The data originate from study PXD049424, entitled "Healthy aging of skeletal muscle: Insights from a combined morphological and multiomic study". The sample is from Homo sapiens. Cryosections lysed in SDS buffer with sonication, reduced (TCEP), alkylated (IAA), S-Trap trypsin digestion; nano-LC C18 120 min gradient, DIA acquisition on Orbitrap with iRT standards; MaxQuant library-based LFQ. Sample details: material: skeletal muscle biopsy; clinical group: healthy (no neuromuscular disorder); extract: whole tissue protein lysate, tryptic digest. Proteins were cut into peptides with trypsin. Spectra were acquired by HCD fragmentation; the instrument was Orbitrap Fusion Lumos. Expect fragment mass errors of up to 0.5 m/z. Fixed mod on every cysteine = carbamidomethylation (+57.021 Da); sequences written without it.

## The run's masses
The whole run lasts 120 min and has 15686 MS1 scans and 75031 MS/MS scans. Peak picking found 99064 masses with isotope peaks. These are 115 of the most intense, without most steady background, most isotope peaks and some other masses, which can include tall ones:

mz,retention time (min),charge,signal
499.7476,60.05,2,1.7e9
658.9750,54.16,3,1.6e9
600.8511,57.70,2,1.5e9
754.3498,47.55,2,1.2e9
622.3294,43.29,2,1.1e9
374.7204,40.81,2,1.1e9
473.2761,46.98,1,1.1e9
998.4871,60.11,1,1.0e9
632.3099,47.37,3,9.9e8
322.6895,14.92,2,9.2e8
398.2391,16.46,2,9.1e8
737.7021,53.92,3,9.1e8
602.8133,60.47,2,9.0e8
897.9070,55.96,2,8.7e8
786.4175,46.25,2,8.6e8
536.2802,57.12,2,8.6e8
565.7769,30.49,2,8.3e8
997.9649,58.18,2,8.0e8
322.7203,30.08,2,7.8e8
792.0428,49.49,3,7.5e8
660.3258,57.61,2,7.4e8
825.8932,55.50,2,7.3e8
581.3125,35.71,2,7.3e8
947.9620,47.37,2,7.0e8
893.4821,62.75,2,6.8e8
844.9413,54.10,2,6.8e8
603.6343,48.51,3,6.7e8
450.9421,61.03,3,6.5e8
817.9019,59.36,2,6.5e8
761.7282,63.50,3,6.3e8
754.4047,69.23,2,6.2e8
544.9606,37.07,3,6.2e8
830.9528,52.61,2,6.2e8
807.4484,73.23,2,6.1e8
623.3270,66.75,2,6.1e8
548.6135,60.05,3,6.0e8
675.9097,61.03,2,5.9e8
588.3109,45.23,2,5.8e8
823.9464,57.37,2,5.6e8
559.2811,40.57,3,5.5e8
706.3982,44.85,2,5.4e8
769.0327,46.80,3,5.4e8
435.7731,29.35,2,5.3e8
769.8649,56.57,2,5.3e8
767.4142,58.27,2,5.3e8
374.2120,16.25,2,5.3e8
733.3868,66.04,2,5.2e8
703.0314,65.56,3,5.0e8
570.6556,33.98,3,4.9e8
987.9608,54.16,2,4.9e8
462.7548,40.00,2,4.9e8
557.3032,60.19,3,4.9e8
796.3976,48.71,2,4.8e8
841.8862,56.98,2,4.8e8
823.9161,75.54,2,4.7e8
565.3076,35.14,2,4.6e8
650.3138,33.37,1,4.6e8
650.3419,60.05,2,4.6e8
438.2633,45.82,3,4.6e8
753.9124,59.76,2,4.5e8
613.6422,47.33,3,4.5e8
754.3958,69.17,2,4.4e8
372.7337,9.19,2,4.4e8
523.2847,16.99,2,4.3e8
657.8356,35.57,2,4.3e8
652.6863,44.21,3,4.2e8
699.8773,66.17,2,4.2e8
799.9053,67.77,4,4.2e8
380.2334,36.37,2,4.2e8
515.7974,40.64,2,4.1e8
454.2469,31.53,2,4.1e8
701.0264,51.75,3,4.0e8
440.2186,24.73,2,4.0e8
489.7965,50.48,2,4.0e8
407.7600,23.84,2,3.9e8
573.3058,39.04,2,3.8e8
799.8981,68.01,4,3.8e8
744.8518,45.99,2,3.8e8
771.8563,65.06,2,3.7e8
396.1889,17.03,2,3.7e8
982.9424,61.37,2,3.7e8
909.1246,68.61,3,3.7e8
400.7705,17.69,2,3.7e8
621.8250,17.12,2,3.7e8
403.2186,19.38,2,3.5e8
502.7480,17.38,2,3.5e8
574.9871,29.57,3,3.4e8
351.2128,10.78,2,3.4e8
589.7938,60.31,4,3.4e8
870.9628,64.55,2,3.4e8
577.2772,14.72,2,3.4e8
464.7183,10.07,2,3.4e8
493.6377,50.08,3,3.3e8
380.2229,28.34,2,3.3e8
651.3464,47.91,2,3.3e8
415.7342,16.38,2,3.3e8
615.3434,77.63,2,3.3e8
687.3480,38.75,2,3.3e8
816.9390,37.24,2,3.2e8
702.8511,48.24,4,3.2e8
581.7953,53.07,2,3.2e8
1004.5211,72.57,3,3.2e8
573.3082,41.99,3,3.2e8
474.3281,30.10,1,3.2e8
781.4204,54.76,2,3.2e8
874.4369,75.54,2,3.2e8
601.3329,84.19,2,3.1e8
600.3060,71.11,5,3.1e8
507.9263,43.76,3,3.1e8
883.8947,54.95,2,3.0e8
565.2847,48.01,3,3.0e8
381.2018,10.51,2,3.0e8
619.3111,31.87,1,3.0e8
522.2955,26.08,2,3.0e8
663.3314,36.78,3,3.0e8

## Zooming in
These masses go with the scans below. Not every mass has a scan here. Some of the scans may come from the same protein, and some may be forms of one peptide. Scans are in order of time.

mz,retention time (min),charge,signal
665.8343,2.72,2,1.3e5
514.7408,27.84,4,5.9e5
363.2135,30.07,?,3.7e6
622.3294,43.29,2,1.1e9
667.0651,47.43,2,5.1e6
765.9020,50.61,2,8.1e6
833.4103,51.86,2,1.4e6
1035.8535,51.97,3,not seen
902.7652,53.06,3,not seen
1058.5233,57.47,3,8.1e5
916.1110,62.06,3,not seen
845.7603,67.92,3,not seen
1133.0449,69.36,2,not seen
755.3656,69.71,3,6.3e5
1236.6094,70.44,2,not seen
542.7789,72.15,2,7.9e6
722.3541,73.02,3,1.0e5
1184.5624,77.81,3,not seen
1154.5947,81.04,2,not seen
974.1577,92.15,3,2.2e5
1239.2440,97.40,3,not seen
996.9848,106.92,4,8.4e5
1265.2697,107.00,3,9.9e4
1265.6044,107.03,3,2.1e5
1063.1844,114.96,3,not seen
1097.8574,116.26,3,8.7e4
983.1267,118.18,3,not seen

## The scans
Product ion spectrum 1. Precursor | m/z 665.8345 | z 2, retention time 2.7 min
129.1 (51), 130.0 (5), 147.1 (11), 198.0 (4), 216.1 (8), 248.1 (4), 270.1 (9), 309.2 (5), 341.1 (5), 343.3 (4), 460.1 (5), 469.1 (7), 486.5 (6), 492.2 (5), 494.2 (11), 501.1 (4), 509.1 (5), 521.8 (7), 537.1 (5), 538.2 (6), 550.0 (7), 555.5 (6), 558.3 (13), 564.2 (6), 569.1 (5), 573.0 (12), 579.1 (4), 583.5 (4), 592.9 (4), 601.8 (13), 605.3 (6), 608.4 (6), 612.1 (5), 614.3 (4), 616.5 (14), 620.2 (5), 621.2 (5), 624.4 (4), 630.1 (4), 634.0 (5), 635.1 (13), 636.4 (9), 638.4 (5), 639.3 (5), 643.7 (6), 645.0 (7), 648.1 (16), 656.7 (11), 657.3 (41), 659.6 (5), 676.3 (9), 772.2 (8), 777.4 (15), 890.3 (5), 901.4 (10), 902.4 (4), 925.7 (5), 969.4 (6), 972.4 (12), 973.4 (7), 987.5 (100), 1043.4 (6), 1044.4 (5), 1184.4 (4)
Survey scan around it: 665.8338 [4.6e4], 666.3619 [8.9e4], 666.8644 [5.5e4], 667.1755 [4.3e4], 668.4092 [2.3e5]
Assignments: y1-H2O+ = 129.1, y1+ = 147.1, b3-H2O+ = 270.1, b4-H2O+ = 341.1, y11++ = 573.0, y12++ = 616.5, y6+ = 635.1, prec-H2O++ = 656.7, y7+ = 772.2, y8+ = 901.4, y8+ isotope = 902.4, y9+ = 972.4, y9+ isotope = 973.4, b12+ = 1184.4
ID: VSTAAEHNSSSLK, probability 99%
Source protein: Uncharacterized protein C4orf54 (C4orf54, D6RIA3)

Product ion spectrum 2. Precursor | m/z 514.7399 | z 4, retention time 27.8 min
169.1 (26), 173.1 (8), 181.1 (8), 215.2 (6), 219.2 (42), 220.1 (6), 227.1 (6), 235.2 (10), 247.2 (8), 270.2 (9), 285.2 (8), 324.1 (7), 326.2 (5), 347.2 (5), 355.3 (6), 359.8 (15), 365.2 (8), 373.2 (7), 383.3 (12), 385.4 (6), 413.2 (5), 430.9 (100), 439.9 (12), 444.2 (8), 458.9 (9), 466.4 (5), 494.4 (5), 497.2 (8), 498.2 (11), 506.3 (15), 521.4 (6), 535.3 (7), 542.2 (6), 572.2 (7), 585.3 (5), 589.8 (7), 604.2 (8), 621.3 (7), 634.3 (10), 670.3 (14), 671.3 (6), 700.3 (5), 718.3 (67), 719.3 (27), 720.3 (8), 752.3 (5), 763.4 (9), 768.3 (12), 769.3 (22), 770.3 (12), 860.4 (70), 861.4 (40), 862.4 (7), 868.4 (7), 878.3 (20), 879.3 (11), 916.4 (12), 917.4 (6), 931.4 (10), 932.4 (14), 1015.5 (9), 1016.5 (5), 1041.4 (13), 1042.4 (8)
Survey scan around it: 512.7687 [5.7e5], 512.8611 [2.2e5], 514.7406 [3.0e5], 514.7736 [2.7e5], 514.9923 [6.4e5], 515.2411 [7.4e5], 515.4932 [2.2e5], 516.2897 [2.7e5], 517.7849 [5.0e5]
Assignments: a2+ = 219.2, b2+ = 247.2, y6++ = 359.8, y7++ = 439.9, b7++ = 458.9, y4+ = 506.3, y8++ = 521.4, b9++ = 589.8, y5+ = 621.3, y6-H2O+ = 700.3, y6+ = 718.3, y6+ isotope = 719.3, y12++ = 763.4, y7-H2O+ = 860.4, y7-H2O+ isotope = 861.4, y7+ = 878.3, y7+ isotope = 879.3, b7+ = 916.4, b7+ isotope = 917.4, b8+ = 1015.5, b8+ isotope = 1016.5, y8+ = 1041.4, y8+ isotope = 1042.4
ID: FVFHQEQVYCPDCAKK, probability 99%
Source protein: Isoform 1 of Four and a half LIM domains protein 1 (FHL1, Q13642-1) (or a close relative)

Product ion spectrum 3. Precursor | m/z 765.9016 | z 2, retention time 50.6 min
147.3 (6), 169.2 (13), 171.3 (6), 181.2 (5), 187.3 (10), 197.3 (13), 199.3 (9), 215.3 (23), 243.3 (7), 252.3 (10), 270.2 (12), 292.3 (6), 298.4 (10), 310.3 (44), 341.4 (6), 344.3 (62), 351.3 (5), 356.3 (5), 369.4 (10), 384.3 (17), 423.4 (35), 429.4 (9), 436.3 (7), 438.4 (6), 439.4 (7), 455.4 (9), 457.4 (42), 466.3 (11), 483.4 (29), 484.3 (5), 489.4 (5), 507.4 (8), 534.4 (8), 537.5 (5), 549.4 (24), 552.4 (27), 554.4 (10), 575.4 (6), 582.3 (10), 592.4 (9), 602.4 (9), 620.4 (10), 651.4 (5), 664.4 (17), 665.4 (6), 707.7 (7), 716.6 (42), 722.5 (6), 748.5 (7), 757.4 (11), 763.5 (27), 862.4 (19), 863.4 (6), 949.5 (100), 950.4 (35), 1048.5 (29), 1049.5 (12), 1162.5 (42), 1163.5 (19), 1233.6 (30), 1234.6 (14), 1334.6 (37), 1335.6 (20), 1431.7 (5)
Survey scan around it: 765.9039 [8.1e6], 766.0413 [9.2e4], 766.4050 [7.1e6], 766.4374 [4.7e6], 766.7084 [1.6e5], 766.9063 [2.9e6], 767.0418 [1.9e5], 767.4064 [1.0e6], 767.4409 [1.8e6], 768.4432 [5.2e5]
Assignments: a2+ = 169.2, b2+ = 197.3, a3+ = 270.2, b3+ = 298.4, b4-H2O+ = 351.3, b4+ = 369.4, y3+ = 436.3, a5+ = 455.4, b5-NH3+ = 466.3, b5+ = 483.4, b5+ isotope = 484.3, y4+ = 549.4, a6+ = 554.4, b6+ = 582.3, b7-H2O+ = 651.4, y5+ = 664.4, y5+ isotope = 665.4, y13++ = 716.6, y6+ = 763.5, y7+ = 862.4, y7+ isotope = 863.4, y8+ = 949.5, y8+ isotope = 950.4, y9+ = 1048.5, y9+ isotope = 1049.5, y10+ = 1162.5, y10+ isotope = 1163.5, y11+ = 1233.6, y11+ isotope = 1234.6, y12+ = 1334.6, y12+ isotope = 1335.6, y13+ = 1431.7
ID: VPTANVSVVDLTCR, probability 99%
Source protein: Glyceraldehyde-3-phosphate dehydrogenase (GAPDH, P04406)

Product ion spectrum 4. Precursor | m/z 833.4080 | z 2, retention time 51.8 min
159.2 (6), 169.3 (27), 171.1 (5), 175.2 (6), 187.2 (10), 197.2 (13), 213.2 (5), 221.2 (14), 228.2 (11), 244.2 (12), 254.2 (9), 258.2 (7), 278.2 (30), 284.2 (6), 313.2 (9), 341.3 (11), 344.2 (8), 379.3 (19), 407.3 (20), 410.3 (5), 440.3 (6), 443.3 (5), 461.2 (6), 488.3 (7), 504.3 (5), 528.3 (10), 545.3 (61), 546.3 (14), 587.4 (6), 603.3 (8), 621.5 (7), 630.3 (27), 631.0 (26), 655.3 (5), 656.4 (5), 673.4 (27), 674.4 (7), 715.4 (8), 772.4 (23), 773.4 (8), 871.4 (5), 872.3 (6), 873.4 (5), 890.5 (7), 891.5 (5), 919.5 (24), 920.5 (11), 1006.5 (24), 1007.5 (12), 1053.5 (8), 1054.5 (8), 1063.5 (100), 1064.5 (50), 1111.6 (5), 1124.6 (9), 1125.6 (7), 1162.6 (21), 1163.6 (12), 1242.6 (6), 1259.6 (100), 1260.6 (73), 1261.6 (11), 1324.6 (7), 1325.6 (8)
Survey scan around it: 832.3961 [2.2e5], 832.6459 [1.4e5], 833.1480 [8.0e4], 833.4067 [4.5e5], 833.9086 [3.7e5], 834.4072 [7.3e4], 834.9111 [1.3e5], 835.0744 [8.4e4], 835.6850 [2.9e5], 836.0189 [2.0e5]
Assignments: y1+ = 175.2, b2+ = 221.2, b3+ = 278.2, a4+ = 379.3, b4+ = 407.3, b5+ = 504.3, y4-NH3+ = 528.3, y4+ = 545.3, y4+ isotope = 546.3, b6+ = 603.3, y11-H2O++ = 621.5, y11++ = 630.3, y5-H2O+ = 655.3, y5-NH3+ = 656.4, y5+ = 673.4, y5+ isotope = 674.4, y6+ = 772.4, y6+ isotope = 773.4, y7+ = 919.5, y7+ isotope = 920.5, y8+ = 1006.5, y8+ isotope = 1007.5, y9+ = 1063.5, y9+ isotope = 1064.5, y10+ = 1162.6, y10+ isotope = 1163.6, y11-NH3+ = 1242.6, y11+ = 1259.6, y11+ isotope = 1260.6
ID: YGGEPVGSFVQPCLR, probability 99%
Source protein: Glycogen debranching enzyme (AGL, P35573)

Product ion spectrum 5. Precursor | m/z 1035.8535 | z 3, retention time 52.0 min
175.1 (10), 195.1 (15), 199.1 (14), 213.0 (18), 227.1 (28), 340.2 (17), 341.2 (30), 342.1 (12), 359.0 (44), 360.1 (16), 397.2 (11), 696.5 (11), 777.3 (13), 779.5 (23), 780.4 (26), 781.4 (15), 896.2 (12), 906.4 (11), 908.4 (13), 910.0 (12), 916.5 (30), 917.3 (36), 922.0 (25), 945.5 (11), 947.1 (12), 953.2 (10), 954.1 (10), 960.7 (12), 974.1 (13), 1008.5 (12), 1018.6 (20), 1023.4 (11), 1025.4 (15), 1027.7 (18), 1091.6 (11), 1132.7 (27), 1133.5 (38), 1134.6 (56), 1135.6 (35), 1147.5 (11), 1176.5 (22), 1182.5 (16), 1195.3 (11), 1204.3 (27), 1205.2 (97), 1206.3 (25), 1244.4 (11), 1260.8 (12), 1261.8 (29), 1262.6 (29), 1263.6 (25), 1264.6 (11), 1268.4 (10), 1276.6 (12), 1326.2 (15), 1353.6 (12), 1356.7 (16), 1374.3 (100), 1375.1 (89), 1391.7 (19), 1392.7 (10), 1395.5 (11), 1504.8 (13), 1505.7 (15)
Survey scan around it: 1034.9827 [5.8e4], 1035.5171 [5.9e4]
Assignments: y1+ = 175.1, b2-H2O+ = 213.0, y3-H2O+ or b3-H2O+ = 341.2, b3+ or y3+ = 359.0, y12++ = 696.5, y7+ = 779.5, y17++ = 917.3, b18++ = 922.0, y18++ = 960.7, y19++ = 1025.4, y21++ = 1132.7, y10+ = 1134.6, y10+ isotope = 1135.6, y22++ = 1176.5, y11+ = 1263.6, y11+ isotope = 1264.6, y26++ or b26++ = 1374.3, y12+ = 1391.7, y12+ isotope = 1392.7, y13+ = 1504.8
ID: ETQPEIGSSQESADAALKEPEQ[Deamidated]PPLIPSR, probability 25% / something unlisted, probability 75%
Source protein: Beta-taxilin (TXLNB, Q8N3L3), if the peptide is right

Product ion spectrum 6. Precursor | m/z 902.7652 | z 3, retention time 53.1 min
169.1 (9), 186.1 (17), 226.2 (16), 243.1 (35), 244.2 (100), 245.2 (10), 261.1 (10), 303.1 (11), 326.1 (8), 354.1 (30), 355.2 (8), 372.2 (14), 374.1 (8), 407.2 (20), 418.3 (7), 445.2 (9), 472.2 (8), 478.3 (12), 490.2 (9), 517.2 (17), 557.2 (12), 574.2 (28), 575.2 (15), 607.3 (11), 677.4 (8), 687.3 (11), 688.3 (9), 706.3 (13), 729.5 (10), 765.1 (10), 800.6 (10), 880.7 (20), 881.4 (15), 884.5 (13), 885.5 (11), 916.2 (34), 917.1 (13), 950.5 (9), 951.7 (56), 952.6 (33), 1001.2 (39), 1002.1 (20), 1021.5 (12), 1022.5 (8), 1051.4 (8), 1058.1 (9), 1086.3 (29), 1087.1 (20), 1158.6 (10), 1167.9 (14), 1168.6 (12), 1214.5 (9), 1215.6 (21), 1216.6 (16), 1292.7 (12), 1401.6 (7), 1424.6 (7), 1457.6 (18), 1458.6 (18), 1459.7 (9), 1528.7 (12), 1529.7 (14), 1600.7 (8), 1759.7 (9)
Assignments: b2-H2O+ = 169.1, y2-H2O+ or b3-H2O+ = 226.2, y2+ = 244.2, b4-H2O+ = 354.1, b4-H2O+ isotope = 355.2, b4+ = 372.2, y3+ = 407.2, y4+ = 478.3, b5-H2O+ = 517.2, b6-H2O+ = 574.2, y5+ = 607.3, b7-H2O+ = 687.3, y6+ = 706.3, y14++ = 729.5, y15++ = 765.1, y16++ = 800.6, y17++ = 880.7, y18++ = 916.2, y8+ = 950.5, y19++ = 951.7, y20++ = 1001.2, y9+ = 1021.5, y9+ isotope = 1022.5, y22++ = 1086.3, y10+ = 1158.6, y23++ = 1167.9, y11+ = 1215.6, y11+ isotope = 1216.6, y14+ = 1457.6, y14+ isotope = 1458.6, y15+ = 1528.7, b17-H2O+ = 1529.7, y17+ = 1759.7
ID: EGGQYGLVAACAAGGQGHAMIVEAYPK as its M+1 isotope, probability 85% / EGGQYGLVAACAAGGQ[Deamidated]GHAMIVEAYPK, probability 5%
A deamidated peptide is hard to tell from a heavier isotope of the unmodified one.
Source protein: Trifunctional enzyme subunit beta, mitochondrial (HADHB, P55084)

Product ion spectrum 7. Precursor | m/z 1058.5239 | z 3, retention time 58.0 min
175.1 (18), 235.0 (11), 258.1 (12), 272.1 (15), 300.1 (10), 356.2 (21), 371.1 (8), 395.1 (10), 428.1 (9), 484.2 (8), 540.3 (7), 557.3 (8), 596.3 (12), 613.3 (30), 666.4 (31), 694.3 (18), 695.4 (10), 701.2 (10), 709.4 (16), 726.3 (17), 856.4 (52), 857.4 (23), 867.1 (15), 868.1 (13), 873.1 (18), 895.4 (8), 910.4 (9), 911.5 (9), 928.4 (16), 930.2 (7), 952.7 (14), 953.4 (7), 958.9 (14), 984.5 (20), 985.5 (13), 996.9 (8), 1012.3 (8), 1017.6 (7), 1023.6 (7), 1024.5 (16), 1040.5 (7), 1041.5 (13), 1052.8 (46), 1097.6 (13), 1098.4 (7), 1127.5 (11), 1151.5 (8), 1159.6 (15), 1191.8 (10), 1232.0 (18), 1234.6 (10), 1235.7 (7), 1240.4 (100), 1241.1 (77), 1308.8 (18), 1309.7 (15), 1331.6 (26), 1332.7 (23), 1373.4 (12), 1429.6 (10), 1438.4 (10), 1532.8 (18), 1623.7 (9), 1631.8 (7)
Assignments: y1+ = 175.1, a2+ or y2-H2O+ = 272.1, b2+ = 300.1, b3+ = 428.1, y4-H2O+ = 484.2, b4+ = 557.3, y11++ = 666.4, b5+ = 694.3, b5+ isotope = 695.4, y7+ = 856.4, y7+ isotope = 857.4, y15++ = 873.1, y24+++ = 958.9, y8+ = 984.5, y8+ isotope = 985.5, y17++ = 1012.3, prec-H2O+++ = 1052.8, y9+ = 1097.6, y9+ isotope = 1098.4, y19++ = 1127.5, b9+ = 1151.5, b19++ = 1159.6, y10+ = 1234.6, y10+ isotope = 1235.7, y21++ = 1240.4, y11+ = 1331.6, y11+ isotope = 1332.7, b11+ = 1429.6, y13+ = 1532.8, b13-H2O+ = 1623.7, y14+ = 1631.8
ID: WIQEHPECAYN[Deamidated]LVNSPHLKPAWVLDR, probability 95%
Source protein: Glycogen debranching enzyme (AGL, P35573)

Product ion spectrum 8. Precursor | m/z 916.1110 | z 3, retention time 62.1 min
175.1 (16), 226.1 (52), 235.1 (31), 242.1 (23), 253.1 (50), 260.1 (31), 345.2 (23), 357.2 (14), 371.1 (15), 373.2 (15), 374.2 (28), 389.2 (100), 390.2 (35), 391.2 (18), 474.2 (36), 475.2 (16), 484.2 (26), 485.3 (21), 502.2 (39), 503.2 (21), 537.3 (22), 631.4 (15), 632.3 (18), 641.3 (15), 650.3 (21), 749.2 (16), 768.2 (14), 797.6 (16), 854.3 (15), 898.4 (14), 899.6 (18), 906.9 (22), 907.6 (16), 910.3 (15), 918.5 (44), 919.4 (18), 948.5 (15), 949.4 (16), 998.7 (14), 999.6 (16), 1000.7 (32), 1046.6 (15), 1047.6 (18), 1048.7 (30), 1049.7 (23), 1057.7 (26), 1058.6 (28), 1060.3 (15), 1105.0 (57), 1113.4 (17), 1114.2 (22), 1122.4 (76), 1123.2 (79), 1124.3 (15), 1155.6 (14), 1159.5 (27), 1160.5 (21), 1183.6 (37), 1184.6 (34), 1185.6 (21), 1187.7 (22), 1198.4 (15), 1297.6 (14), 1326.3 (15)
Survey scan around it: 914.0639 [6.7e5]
Assignments: a2+ = 235.1, y2-H2O+ = 242.1, b4++ = 253.1, y2+ = 260.1, y3-NH3+ = 357.2, b3-H2O+ = 373.2, y3+ = 374.2, y4+ = 537.3, y5-H2O+ = 632.3, y5+ = 650.3, y6+ = 749.2, y13++ = 768.2, prec-H2O+++ = 910.3, b17++ = 999.6, y9+ = 1046.6, y18++ = 1057.7, y19++ = 1122.4, y10+ = 1183.6, y10+ isotope = 1184.6
ID: FDKIEDMAMMTHLHEPAVLYNLK, probability 90%
Source protein: Myosin-13 (MYH13, Q9UKX3)

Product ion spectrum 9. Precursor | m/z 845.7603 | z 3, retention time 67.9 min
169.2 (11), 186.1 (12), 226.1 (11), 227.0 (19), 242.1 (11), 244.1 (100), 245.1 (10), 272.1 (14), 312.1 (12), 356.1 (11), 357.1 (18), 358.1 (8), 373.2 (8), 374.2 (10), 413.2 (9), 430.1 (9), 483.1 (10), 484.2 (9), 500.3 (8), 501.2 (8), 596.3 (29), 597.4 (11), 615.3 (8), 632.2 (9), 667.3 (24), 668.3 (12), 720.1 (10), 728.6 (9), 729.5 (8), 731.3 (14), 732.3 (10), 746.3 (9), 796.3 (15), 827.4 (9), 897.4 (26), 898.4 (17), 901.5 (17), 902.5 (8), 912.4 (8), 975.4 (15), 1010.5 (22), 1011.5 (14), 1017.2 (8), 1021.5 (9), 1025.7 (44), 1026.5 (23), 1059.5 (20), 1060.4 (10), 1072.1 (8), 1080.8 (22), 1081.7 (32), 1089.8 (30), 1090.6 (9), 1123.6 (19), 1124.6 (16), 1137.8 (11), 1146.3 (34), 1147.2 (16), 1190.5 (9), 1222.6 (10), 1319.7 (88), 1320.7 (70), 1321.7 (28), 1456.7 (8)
Assignments: b2-H2O+ = 226.1, b2-NH3+ = 227.0, b2+ = 244.1, y2+ = 272.1, b3+ = 357.1, y5+ = 596.3, y5+ isotope = 597.4, y6+ = 667.3, y6+ isotope = 668.3, y13-H2O++ = 720.1, y7+ = 796.3, y8+ = 897.4, y8+ isotope = 898.4, y16++ = 901.5, y17++ = 975.4, y9+ = 1010.5, y9+ isotope = 1011.5, y18-NH3++ = 1017.2, y18++ = 1025.7, y19++ = 1089.8, y10+ = 1123.6, y10+ isotope = 1124.6, y20-H2O++ = 1137.8, y20++ = 1146.3, y11+ = 1222.6, y12+ = 1319.7, y12+ isotope = 1320.7, y13+ = 1456.7
ID: DQLQ[Deamidated]TFSEEHPVLLTEAPLNPR, probability 80% / DQLQTFSEEHPVLLTEAPLN[Deamidated]PR, probability 5% / something unlisted, probability 15%
Too few site-determining ions to place the modification firmly.
Source protein: Alpha-centractin (ACTR1A, P61163)

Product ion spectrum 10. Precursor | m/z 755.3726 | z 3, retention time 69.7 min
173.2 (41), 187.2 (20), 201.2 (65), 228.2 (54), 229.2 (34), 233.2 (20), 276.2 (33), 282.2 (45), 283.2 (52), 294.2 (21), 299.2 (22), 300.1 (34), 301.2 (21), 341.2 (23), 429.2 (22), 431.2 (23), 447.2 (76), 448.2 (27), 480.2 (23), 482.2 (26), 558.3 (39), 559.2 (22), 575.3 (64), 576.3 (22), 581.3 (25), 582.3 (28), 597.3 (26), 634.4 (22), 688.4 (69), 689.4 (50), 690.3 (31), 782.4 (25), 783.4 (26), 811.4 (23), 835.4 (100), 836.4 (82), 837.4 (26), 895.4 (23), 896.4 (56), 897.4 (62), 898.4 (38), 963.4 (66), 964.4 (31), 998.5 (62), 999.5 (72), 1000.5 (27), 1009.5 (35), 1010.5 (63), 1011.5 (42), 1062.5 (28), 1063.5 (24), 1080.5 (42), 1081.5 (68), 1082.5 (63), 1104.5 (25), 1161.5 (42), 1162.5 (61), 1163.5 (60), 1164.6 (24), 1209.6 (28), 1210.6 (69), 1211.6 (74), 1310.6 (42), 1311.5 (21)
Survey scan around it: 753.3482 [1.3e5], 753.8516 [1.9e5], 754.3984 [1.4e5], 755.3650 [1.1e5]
Assignments: b2+ = 228.2, y2+ = 276.2, b5++ = 299.2, b3+ = 341.2, y4-H2O+ = 429.2, y4+ = 447.2, y4+ isotope = 448.2, y5+ = 575.3, y5+ isotope = 576.3, y9++ = 581.3, b5+ = 597.3, y6+ = 688.4, b8-NH3+ = 811.4, y7+ = 835.4, y8+ = 998.5, y9+ = 1161.5
ID: LNLQQSGSFQYYFLQGNEK, probability 99%
Source protein: Glycogen debranching enzyme (AGL, P35573)

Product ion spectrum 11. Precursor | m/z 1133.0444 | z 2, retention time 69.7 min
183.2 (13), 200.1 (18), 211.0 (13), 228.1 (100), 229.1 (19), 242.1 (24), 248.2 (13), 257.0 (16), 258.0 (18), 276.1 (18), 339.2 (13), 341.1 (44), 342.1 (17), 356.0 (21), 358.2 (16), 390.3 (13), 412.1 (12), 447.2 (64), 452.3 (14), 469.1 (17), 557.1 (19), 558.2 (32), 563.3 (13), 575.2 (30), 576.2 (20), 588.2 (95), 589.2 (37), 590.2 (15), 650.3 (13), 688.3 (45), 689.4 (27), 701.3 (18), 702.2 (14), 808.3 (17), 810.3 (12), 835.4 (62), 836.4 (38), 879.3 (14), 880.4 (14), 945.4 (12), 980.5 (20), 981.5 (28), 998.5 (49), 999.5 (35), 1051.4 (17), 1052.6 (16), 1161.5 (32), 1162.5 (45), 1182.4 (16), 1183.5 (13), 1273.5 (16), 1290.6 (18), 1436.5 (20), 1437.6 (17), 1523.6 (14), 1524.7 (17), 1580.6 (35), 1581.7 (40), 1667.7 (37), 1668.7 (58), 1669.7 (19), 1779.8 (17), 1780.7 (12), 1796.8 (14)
Against scan 10, the neutral mass is about 0.98 Da heavier. Recurring here: that scan's b3+, y2+, y4+, y5+, y6+, y7+, y8+ and y9+.
Assignments: a2+ = 200.1, b2-NH3+ = 211.0, b2+ = 228.1, y2-H2O+ = 258.0, y2+ = 276.1, b3+ = 341.1, y3+ = 390.3, y4+ = 447.2, b4-NH3+ = 452.3, b4+ = 469.1, y5-H2O+ = 557.1, y5-NH3+ = 558.2, y5+ = 575.2, y6+ = 688.3, b8-H2O+ = 810.3, y7+ = 835.4, y7+ isotope = 836.4, y8-H2O+ = 980.5, y8+ = 998.5, y8+ isotope = 999.5, y9+ = 1161.5, y10-NH3+ = 1273.5, y10+ = 1290.6, y11+ = 1437.6, y12+ = 1524.7, y13+ = 1581.7, y14+ = 1668.7, y14+ isotope = 1669.7, y15-NH3+ = 1779.8, y15-NH3+ isotope = 1780.7, y15+ = 1796.8
ID: LNLQQSGSFQ[Deamidated]YYFLQGNEK, probability 60% / LNLQQSGSFQYYFLQ[Deamidated]GNEK, probability 20% / something unlisted, probability 20%
Too few site-determining ions to place the modification firmly.
Source protein: Glycogen debranching enzyme (AGL, P35573), if the peptide is right

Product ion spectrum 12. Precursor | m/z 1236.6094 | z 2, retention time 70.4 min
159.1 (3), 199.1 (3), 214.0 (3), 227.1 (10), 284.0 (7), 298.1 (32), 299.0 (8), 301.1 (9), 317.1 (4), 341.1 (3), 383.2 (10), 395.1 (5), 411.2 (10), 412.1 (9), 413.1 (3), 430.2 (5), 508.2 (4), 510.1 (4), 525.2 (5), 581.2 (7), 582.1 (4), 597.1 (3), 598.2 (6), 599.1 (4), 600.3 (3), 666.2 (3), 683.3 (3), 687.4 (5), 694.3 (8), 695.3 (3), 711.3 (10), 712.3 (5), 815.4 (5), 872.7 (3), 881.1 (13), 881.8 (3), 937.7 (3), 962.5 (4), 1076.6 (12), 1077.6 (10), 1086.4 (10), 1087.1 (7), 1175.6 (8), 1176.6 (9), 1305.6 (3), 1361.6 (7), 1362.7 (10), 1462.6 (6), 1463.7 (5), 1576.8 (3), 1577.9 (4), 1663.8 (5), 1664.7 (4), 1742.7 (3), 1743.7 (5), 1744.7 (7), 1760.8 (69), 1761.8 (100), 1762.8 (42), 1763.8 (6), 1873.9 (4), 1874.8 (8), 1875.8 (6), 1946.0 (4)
Assignments: b2-NH3+ = 284.0, b2+ = 301.1, y3+ = 317.1, y4+ = 430.2, b4-NH3+ = 510.1, y5-H2O+ = 525.2, b5-NH3+ = 581.2, b5-NH3+ isotope = 582.1, b5+ = 598.2, y6+ = 600.3, a6+ = 683.3, y7+ = 687.4, b6-NH3+ = 694.3, b6-NH3+ isotope = 695.3, b6+ = 711.3, b6+ isotope = 712.3, y8+ = 815.4, y9+ = 962.5, y10+ = 1077.6, y21++ = 1086.4, y11+ = 1176.6, y12+ = 1305.6, y13+ = 1362.7, y17-NH3+ = 1744.7, y17+ = 1761.8, y17+ isotope = 1762.8, y18+ = 1874.8, y18+ isotope = 1875.8, y19+ = 1946.0
ID: WNPEALPSNTGEVN[Deamidated]FQSGIIAAR, probability 50% / WNPEALPSN[Deamidated]TGEVNFQSGIIAAR, probability 25% / something unlisted, probability 25%
Too few site-determining ions to place the modification firmly.
Source protein: Glycogen debranching enzyme (AGL, P35573), if the peptide is right

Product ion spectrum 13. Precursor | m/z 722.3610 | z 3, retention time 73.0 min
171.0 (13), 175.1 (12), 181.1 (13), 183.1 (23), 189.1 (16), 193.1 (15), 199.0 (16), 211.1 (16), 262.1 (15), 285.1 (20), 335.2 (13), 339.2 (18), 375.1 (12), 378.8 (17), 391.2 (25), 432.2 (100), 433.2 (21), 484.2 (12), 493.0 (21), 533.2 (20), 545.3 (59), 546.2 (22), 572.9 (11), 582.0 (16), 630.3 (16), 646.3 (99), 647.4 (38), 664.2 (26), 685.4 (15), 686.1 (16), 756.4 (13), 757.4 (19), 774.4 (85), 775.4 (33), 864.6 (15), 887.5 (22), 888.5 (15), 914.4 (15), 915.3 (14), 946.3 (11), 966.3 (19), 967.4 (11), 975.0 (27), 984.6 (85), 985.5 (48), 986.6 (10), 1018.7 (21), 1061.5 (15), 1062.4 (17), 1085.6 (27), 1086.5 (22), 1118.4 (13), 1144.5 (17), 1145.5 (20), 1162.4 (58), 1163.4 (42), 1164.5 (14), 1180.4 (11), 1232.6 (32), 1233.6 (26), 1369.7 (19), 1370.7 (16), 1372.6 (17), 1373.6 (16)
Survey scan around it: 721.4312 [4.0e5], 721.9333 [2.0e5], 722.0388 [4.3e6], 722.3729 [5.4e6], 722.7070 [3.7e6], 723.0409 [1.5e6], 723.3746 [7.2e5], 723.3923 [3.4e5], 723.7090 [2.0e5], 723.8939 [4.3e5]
Assignments: y1+ = 175.1, a2+ = 189.1, b2-H2O+ = 199.0, y2+ = 262.1, y3+ = 375.1, y4+ = 432.2, y4+ isotope = 433.2, y9++ = 493.0, y5+ = 545.3, y5+ isotope = 546.2, y6+ = 646.3, y6+ isotope = 647.4, b6-H2O+ = 664.2, y12++ = 685.4, y7-H2O+ = 756.4, y7-NH3+ = 757.4, y7+ = 774.4, y7+ isotope = 775.4, y15++ = 864.6, y8+ = 887.5, y8+ isotope = 888.5, b8-H2O+ = 914.4, y9+ = 984.6, y9+ isotope = 985.5, b9-NH3+ = 1062.4, y10+ = 1085.6, y10+ isotope = 1086.5, b10-H2O+ = 1162.4, b10-H2O+ isotope = 1163.4, b10+ = 1180.4, y11+ = 1232.6, y11+ isotope = 1233.6, y12+ = 1369.7, y12+ isotope = 1370.7, b12-H2O+ = 1372.6, b12-H2O+ isotope = 1373.6
ID: ESGYNMIHFTPLQTLGLSR as its M+1 isotope, probability 30% / ESGYNMIHFTPLQ[Deamidated]TLGLSR, probability 20% / ESGYN[Deamidated]MIHFTPLQTLGLSR, probability 15% / something unlisted, probability 35%
Source protein: Glycogen debranching enzyme (AGL, P35573), if the peptide is right

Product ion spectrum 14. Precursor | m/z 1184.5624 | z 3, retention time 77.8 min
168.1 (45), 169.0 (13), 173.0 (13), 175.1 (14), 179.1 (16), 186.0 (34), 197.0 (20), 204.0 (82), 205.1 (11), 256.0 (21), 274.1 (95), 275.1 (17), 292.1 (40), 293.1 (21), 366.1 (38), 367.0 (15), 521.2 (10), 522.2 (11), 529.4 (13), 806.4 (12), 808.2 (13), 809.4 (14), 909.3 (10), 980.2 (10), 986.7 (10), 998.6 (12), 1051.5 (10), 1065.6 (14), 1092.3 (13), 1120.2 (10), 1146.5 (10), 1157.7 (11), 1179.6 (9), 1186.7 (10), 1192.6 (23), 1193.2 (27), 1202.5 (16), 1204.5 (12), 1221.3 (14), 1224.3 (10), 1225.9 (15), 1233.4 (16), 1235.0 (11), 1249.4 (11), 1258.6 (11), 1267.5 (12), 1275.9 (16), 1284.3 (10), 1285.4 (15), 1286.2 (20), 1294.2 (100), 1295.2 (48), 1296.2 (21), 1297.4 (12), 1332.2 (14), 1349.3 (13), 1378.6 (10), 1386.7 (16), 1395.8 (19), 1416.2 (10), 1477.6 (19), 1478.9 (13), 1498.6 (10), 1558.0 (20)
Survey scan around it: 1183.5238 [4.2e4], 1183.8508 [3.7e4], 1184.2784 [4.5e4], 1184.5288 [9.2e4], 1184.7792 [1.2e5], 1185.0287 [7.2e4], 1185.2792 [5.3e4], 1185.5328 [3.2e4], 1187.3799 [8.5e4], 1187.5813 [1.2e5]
Assignments: -
ID: no peptide assigned

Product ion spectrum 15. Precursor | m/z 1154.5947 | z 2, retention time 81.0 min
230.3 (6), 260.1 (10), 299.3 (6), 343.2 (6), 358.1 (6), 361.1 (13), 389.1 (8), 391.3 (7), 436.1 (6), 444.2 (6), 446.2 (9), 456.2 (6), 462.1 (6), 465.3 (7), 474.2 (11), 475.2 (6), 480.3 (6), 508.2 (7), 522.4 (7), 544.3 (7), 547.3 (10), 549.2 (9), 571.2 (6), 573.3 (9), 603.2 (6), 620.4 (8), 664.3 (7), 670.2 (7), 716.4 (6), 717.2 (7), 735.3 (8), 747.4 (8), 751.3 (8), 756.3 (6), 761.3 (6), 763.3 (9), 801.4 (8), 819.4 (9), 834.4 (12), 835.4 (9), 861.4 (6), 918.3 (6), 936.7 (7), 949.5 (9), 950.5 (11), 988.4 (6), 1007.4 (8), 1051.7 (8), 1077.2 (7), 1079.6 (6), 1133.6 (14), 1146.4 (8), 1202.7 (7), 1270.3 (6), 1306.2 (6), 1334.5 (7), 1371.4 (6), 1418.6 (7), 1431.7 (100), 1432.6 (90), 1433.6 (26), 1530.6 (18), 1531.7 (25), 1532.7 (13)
Against scan 3, the neutral mass is about 777.39 Da heavier. The peaks in common include that scan's y3+, y4+, y5+, y6+, y8+, y12+, y13+ and y13++. Moved by the same mass: scan 3's b4+ to 1146.4 (b11+ here).
Assignments: y3+ = 436.1, a5+ = 446.2, b5-H2O+ = 456.2, b5+ = 474.2, y4+ = 549.2, b6-H2O+ = 603.2, y5+ = 664.3, y13++ = 716.4, b7-NH3+ = 761.3, y6+ = 763.3, y8+ = 949.5, b11+ = 1146.4, y12+ = 1334.5, y13+ = 1431.7, y13+ isotope = 1432.6, y14+ = 1530.6
ID: LTGMAFR[Deamidated]VPTANVSVVDLTCR, probability 90%
Source protein: Glyceraldehyde-3-phosphate dehydrogenase (GAPDH, P04406)

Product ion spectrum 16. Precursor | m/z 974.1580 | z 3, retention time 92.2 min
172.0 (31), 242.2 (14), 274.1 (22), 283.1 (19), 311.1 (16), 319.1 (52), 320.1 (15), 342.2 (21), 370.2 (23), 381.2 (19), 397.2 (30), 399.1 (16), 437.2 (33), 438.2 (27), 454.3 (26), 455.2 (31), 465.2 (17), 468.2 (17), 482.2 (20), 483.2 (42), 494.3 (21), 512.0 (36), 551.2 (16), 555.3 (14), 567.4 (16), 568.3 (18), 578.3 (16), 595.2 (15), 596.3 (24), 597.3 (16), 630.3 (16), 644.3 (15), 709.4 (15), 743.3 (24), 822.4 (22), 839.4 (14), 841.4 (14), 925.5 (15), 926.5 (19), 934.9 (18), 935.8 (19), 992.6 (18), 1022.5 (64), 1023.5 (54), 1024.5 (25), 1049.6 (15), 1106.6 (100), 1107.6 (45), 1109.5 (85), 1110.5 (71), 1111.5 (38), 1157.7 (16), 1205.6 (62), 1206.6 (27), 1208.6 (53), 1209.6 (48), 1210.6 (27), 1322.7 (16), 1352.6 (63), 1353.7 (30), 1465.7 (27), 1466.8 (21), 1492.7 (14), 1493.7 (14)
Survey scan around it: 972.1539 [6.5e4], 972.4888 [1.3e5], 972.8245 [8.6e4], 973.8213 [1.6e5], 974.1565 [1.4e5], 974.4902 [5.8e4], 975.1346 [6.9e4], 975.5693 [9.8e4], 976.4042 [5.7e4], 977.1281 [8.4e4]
Assignments: b2+ = 172.0, y2-H2O+ = 242.2, b3+ = 319.1, y3+ = 397.2, b4-NH3+ = 465.2, y4+ = 468.2, b4+ = 482.2, y9++ = 512.0, y10++ = 555.3, y5-H2O+ or b5-NH3+ = 578.3, b5+ = 595.2, y5+ = 596.3, y6+ = 709.4, b13++ = 743.3, b7-H2O+ = 839.4, y8+ = 925.5, y9+ = 1022.5, y10+ = 1109.5, y10+ isotope = 1110.5, y11+ = 1208.6, y11+ isotope = 1209.6, y14+ = 1492.7, y14+ isotope = 1493.7
ID: GNFYIFDVLDQDGNIVSPSEIQAHLK as its M+1 isotope, probability 75% / GNFYIFDVLDQDGN[Deamidated]IVSPSEIQAHLK, probability 5% / GNFYIFDVLDQ[Deamidated]DGNIVSPSEIQAHLK, probability 5% / something unlisted, probability 15%
Source protein: Carnitine O-palmitoyltransferase 2, mitochondrial (CPT2, P23786)

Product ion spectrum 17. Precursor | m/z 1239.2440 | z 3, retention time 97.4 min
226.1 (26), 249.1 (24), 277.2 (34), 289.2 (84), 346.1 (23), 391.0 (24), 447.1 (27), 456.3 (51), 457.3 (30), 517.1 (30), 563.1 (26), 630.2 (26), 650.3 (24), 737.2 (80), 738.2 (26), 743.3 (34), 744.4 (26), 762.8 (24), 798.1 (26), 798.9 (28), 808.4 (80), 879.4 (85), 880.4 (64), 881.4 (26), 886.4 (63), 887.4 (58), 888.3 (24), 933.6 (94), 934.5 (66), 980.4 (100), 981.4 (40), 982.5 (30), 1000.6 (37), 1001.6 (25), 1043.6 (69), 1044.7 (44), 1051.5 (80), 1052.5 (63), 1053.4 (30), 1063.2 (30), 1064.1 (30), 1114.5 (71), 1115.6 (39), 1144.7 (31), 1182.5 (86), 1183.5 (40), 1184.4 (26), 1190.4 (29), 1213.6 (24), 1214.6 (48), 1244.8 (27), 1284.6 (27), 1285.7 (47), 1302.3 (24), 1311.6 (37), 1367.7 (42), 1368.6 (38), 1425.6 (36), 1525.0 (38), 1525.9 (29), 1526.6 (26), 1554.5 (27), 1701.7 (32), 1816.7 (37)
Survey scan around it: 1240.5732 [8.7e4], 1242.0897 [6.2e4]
Assignments: a2+ = 249.1, b2+ = 277.2, y2+ = 289.2, y4+ = 517.1, y5+ = 630.2, y6+ = 743.3, y16++ = 933.6, y8+ = 1043.6, y8+ isotope = 1044.7, y19++ = 1063.2, y9+ = 1114.5, y9+ isotope = 1115.6, y20++ = 1144.7, y10+ = 1213.6, y22++ = 1244.8, y11+ = 1284.6, y27++ = 1525.0
ID: FECTESEVMNSLYSGDPQDQLAVAYHLIIDNR as its M+1 isotope, probability 55% / FECTESEVMN[Deamidated]SLYSGDPQDQLAVAYHLIIDNR, probability 40%
A deamidated peptide is hard to tell from a heavier isotope of the unmodified one.
Source protein: 5'-AMP-activated protein kinase catalytic subunit alpha-2 (PRKAA2, P54646)

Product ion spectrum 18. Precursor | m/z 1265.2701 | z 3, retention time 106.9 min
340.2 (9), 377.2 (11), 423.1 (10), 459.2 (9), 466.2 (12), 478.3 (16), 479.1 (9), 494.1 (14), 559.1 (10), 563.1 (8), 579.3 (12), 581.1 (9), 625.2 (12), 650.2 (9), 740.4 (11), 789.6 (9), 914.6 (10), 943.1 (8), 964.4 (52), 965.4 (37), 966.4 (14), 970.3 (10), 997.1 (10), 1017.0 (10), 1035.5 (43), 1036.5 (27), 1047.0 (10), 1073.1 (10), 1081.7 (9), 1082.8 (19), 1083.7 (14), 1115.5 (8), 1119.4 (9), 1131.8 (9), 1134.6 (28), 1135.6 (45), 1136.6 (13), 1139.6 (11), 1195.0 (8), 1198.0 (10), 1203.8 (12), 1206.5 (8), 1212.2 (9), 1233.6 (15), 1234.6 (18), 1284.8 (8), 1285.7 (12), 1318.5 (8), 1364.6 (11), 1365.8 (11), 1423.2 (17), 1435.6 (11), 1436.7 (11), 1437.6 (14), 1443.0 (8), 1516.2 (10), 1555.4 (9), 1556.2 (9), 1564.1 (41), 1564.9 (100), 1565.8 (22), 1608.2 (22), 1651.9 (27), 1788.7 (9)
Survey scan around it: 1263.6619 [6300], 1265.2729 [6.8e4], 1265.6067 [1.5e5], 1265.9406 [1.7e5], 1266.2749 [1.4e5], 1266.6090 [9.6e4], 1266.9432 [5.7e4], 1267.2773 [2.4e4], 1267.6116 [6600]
Assignments: y3+ = 377.2, b4+ = 423.1, a5+ = 466.2, y4+ = 478.3, b5+ = 494.1, b6-H2O+ = 563.1, b6+ = 581.1, y5+ = 625.2, b7-H2O+ = 650.2, y8+ = 964.4, y8+ isotope = 965.4, y9+ = 1035.5, y9+ isotope = 1036.5, b18++ = 1073.1, y19++ = 1082.8, y10+ = 1134.6, y20++ = 1139.6, y21-NH3++ = 1195.0, y31+++ = 1198.0, b21-H2O++ = 1206.5, y11+ = 1233.6, y22++ = 1284.8, y12+ = 1364.6, y13+ = 1435.6, y13+ isotope = 1436.7, y26++ = 1564.1
ID: DSYGASSPWCDYQLRPNFTIAMVVAPELFTTEK, probability 99%
Source protein: Glycogen debranching enzyme (AGL, P35573)

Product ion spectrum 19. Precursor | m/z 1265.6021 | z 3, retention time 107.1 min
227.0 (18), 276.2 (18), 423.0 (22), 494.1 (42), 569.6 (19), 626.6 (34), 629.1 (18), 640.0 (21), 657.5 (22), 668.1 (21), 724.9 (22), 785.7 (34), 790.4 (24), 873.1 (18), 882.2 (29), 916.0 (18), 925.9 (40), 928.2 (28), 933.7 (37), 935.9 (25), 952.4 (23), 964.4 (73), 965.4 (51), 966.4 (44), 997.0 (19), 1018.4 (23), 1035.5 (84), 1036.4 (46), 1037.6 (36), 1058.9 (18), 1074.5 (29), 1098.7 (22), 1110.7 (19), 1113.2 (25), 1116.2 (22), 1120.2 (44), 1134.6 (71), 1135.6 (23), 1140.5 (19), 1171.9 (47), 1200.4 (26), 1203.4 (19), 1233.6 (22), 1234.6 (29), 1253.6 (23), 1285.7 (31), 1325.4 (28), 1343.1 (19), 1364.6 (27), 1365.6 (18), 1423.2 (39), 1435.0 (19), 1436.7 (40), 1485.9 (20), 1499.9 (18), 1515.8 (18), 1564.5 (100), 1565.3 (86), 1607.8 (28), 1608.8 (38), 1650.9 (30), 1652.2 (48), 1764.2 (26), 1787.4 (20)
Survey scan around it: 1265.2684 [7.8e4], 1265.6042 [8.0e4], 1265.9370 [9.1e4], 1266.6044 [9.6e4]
Assignments: y2+ = 276.2, b4+ = 423.0, b5+ = 494.1, b7+ = 668.1, y8+ = 964.4, y8+ isotope = 965.4, y9-NH3+ = 1018.4, y9+ = 1035.5, y9+ isotope = 1036.4, y10+ = 1134.6, y10+ isotope = 1135.6, y21++ = 1203.4, y11+ = 1233.6, y12+ = 1364.6, y12+ isotope = 1365.6, y27++ = 1607.8, y28++ = 1650.9, y31-H2O++ = 1787.4
ID: DSYGASSPWCDYQLRPNFTIAMVVAPELFTTEK as its M+1 isotope, probability 15% / DSYGASSPWCDYQLRPN[Deamidated]FTIAMVVAPELFTTEK, probability 5% / DSYGASSPWCDYQ[Deamidated]LRPNFTIAMVVAPELFTTEK, probability 5% / something unlisted, probability 75%
Source protein: Glycogen debranching enzyme (AGL, P35573), if the peptide is right

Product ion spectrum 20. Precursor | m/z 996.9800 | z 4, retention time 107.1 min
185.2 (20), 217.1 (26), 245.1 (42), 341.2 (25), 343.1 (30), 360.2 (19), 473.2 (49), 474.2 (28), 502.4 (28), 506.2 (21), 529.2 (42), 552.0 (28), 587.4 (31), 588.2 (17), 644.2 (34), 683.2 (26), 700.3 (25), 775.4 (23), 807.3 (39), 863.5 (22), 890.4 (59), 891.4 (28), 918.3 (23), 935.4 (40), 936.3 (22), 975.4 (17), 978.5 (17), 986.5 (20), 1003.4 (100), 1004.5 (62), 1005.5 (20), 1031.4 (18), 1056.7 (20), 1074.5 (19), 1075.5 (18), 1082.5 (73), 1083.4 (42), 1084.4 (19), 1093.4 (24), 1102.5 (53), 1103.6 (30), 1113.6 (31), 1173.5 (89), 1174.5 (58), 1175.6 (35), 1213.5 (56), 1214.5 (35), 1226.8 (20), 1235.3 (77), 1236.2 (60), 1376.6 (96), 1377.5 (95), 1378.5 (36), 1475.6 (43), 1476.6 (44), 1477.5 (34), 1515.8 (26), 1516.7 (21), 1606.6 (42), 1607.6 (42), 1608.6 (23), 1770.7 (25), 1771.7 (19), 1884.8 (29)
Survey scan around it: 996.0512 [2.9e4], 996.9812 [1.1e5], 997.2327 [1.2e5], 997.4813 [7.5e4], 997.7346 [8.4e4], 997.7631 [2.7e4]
Assignments: y3+ = 341.2, b5-H2O+ = 473.2, b10++ = 502.4, y5+ = 529.2, b11++ = 552.0, b12++ = 587.4, y6+ = 644.2, b8+ = 775.4, y7+ = 807.3, b9+ = 890.4, b9+ isotope = 891.4, y8-H2O+ = 918.3, y8+ = 936.3, a10+ = 975.4, b10-NH3+ = 986.5, b10+ = 1003.4, b10+ isotope = 1004.5, y17++ = 1056.7, a11+ = 1074.5, y9+ = 1083.4, y9+ isotope = 1084.4, b11+ = 1102.5, b11+ isotope = 1103.6, y18++ = 1113.6, b12+ = 1173.5, b12+ isotope = 1174.5, y10+ = 1214.5, y20++ = 1235.3, y11+ = 1377.5, y11+ isotope = 1378.5, y12+ = 1476.6, y12+ isotope = 1477.5, b15+ = 1515.8, b15+ isotope = 1516.7, y13+ = 1607.6, y13+ isotope = 1608.6, y14+ = 1770.7, y14+ isotope = 1771.7, y15+ = 1884.8
ID: AAFNSGKVDIVAINDPFIDLNYMVYMFQ[Deamidated]YDSTHGK, probability 45% / AAFNSGKVDIVAINDPFIDLN[Deamidated]YMVYMFQYDSTHGK, probability 20% / AAFNSGKVDIVAINDPFIDLNYMVYMFQYDSTHGK as its M+1 isotope, probability 20% / something unlisted, probability 15%
Source protein: Glyceraldehyde-3-phosphate dehydrogenase (GAPDH, P04406)

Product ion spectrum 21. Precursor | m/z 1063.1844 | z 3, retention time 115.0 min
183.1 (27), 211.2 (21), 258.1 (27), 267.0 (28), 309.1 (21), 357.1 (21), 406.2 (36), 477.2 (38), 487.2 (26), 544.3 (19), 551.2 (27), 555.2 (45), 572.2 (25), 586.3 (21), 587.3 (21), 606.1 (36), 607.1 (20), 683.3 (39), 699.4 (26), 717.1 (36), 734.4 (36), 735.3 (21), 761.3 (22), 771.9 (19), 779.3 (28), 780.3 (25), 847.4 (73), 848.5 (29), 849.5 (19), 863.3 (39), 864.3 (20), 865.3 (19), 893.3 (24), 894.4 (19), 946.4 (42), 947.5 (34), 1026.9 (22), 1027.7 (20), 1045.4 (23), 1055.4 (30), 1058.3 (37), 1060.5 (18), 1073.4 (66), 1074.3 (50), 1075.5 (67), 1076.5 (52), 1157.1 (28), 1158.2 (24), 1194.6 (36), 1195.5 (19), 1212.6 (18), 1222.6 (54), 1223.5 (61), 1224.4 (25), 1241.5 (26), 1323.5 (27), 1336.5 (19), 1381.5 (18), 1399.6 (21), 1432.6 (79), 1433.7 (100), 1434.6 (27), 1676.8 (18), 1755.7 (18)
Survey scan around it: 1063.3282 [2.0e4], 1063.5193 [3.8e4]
Assignments: y2-NH3+ = 258.1, a2+ = 267.0, y3+ = 406.2, y4+ = 477.2, b5-H2O+ = 572.2, y5+ = 606.1, y12++ = 717.1, y6+ = 734.4, y6+ isotope = 735.3, y7+ = 847.4, y7+ isotope = 848.5, b8+ = 863.3, b8+ isotope = 864.3, y8+ = 946.4, a10+ = 1045.4, b10-H2O+ = 1055.4, y19++ = 1058.3, b10+ = 1073.4, b10+ isotope = 1074.3, y9+ = 1075.5, y9+ isotope = 1076.5, y10+ = 1222.6, b12-H2O+ = 1223.5, b12-H2O+ isotope = 1224.4, b12+ = 1241.5, b14-H2O+ = 1381.5, b14+ = 1399.6, y12+ = 1432.6, b17+ = 1755.7
ID: MYPTD[Dehydrated]DSAPLPAGTLDQPLFEVIQEAMQK, probability 20% / MYPT[Dehydrated]DDSAPLPAGTLDQPLFEVIQEAMQK, probability 10% / MYPTDD[Dehydrated]SAPLPAGTLDQPLFEVIQEAMQK, probability 5% / something unlisted, probability 65%
Too few site-determining ions to place the modification firmly.
Source protein: Glycogen debranching enzyme (AGL, P35573), if the peptide is right

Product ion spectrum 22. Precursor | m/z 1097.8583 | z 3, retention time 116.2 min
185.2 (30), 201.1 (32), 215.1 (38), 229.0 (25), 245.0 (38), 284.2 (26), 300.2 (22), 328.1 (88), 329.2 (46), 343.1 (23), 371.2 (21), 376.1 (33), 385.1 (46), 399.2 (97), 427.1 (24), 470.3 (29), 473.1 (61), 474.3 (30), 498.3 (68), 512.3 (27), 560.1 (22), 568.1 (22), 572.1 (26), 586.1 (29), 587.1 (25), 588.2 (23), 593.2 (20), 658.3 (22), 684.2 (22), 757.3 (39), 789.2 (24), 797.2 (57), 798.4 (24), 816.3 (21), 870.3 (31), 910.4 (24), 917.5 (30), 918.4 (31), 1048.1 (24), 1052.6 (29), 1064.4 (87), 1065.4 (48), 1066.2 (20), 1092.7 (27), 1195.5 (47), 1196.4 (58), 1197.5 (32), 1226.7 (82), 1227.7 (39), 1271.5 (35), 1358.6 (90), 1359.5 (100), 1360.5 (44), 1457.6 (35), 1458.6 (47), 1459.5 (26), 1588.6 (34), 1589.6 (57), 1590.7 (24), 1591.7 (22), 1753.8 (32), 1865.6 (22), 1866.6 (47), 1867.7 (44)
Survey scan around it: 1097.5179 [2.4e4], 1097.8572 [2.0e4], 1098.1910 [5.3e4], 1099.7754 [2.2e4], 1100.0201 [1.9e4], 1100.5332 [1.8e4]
Assignments: b2+ = 215.1, a3+ = 300.2, b3+ = 328.1, b4+ = 427.1, a5+ = 470.3, b5+ = 498.3, y7-H2O+ = 789.2, b16++ = 917.5, y8+ = 918.4, y17++ = 1048.1, y9+ = 1065.4, y9+ isotope = 1066.2, y10+ = 1196.4, y10+ isotope = 1197.5, y20++ = 1226.7, y11+ = 1359.5, y11+ isotope = 1360.5, y12+ = 1458.6, y12+ isotope = 1459.5, y13+ = 1589.6, y13+ isotope = 1590.7, y15+ = 1866.6, y15+ isotope = 1867.7
ID: VDIVAINDPFIDLNYMVYMFQ[Ammonia-loss]YDSTHGK, probability 25% / something unlisted, probability 75%
Source protein: Glyceraldehyde-3-phosphate dehydrogenase (GAPDH, P04406), if the peptide is right

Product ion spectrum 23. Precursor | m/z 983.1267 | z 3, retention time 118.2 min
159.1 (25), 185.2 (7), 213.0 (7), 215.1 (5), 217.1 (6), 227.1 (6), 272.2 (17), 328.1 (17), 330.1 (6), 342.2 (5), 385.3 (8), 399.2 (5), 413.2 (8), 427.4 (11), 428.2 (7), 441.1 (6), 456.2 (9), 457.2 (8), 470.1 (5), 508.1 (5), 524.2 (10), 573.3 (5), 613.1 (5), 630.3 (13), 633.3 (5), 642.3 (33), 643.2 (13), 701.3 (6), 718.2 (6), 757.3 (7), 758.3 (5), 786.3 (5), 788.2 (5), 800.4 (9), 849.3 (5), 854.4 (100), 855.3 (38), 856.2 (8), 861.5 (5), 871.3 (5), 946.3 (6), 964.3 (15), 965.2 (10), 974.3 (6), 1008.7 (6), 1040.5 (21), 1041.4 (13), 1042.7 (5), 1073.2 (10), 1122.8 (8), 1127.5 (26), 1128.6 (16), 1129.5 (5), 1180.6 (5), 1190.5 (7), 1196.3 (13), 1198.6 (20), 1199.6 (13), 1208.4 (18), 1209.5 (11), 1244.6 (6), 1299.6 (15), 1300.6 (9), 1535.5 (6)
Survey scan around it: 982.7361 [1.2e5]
Assignments: immonium W = 159.1, b2+ = 227.1, y2+ = 272.2, b3+ = 342.2, y3+ = 385.3, y4+ = 456.2, b4+ = 457.2, a6+ = 633.3, y5+ = 642.3, b7+ = 718.2, y6+ = 757.3, y6+ isotope = 758.3, b8+ = 849.3, y7+ = 854.4, y7+ isotope = 855.3, y15-H2O++ = 861.5, b9-H2O+ = 946.3, b9+ = 964.3, b9+ isotope = 965.2, y8+ = 1040.5, y8+ isotope = 1041.4, y9+ = 1127.5, y9+ isotope = 1128.6, b11-H2O+ = 1190.5, y10+ = 1198.6, y10+ isotope = 1199.6, b11+ = 1208.4, b11+ isotope = 1209.5, y11+ = 1299.6, y11+ isotope = 1300.6, b14+ = 1535.5
ID: LLDDGFGMDPFPDDLTASWPDWALPR, probability 99%
Source protein: Heat shock protein beta-8 (HSPB8, Q9UJY1)

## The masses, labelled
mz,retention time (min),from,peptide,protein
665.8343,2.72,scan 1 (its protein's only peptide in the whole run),VSTAAEHNSSSLK,C4orf54 (rests on one peptide)
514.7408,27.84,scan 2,FVFHQEQVYCPDCAKK,FHL1 (or a close relative)
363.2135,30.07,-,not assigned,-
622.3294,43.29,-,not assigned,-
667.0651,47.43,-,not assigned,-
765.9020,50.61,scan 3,VPTANVSVVDLTCR,GAPDH
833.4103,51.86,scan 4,YGGEPVGSFVQPCLR,AGL
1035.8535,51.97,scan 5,ETQPEIGSSQESADAALKEPEQ[Deamidated]PPLIPSR (only a guess),"TXLNB, if the peptide is right"
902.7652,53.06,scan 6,EGGQYGLVAACAAGGQGHAMIVEAYPK as its M+1 isotope,HADHB
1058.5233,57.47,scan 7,WIQEHPECAYN[Deamidated]LVNSPHLKPAWVLDR,AGL
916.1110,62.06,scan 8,FDKIEDMAMMTHLHEPAVLYNLK,MYH13
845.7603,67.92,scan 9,DQLQ[Deamidated]TFSEEHPVLLTEAPLNPR (site uncertain),ACTR1A
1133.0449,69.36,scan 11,LNLQQSGSFQ[Deamidated]YYFLQGNEK (uncertain),"AGL, if the peptide is right"
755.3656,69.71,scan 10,LNLQQSGSFQYYFLQGNEK,AGL
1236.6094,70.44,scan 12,WNPEALPSNTGEVN[Deamidated]FQSGIIAAR (only a guess),"AGL, if the peptide is right"
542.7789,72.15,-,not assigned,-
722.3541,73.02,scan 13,ESGYNMIHFTPLQTLGLSR as its M+1 isotope (only a guess),"AGL, if the peptide is right"
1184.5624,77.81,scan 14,not assigned,-
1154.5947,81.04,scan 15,LTGMAFR[Deamidated]VPTANVSVVDLTCR,GAPDH
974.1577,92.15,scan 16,GNFYIFDVLDQDGNIVSPSEIQAHLK as its M+1 isotope (modification uncertain),CPT2
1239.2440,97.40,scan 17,FECTESEVMNSLYSGDPQDQLAVAYHLIIDNR as its M+1 isotope (uncertain),PRKAA2
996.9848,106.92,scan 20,AAFNSGKVDIVAINDPFIDLNYMVYMFQ[Deamidated]YDSTHGK (modification uncertain),GAPDH
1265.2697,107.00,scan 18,DSYGASSPWCDYQLRPNFTIAMVVAPELFTTEK,AGL
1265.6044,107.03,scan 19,DSYGASSPWCDYQLRPNFTIAMVVAPELFTTEK as its M+1 isotope (only a guess),"AGL, if the peptide is right"
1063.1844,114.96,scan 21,MYPTD[Dehydrated]DSAPLPAGTLDQPLFEVIQEAMQK (only a guess),"AGL, if the peptide is right"
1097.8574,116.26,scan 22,VDIVAINDPFIDLNYMVYMFQ[Ammonia-loss]YDSTHGK (only a guess),"GAPDH, if the peptide is right"
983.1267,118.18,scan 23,LLDDGFGMDPFPDDLTASWPDWALPR,HSPB8

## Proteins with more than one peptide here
- Scans 3, 15 and 20: 3 peptides of Glyceraldehyde-3-phosphate dehydrogenase (GAPDH, P04406). These scans cover residues 21-55 and 228-248 of its 335 residues. Scan 22 may belong here too.
- Scans 4, 7, 10 and 18: 4 peptides of Glycogen debranching enzyme (AGL, P35573). These scans cover residues 83-101, 227-252, 596-610 and 1364-1396 of its 1532 residues. Scans 11, 12, 13, 19 and 21 may belong here too.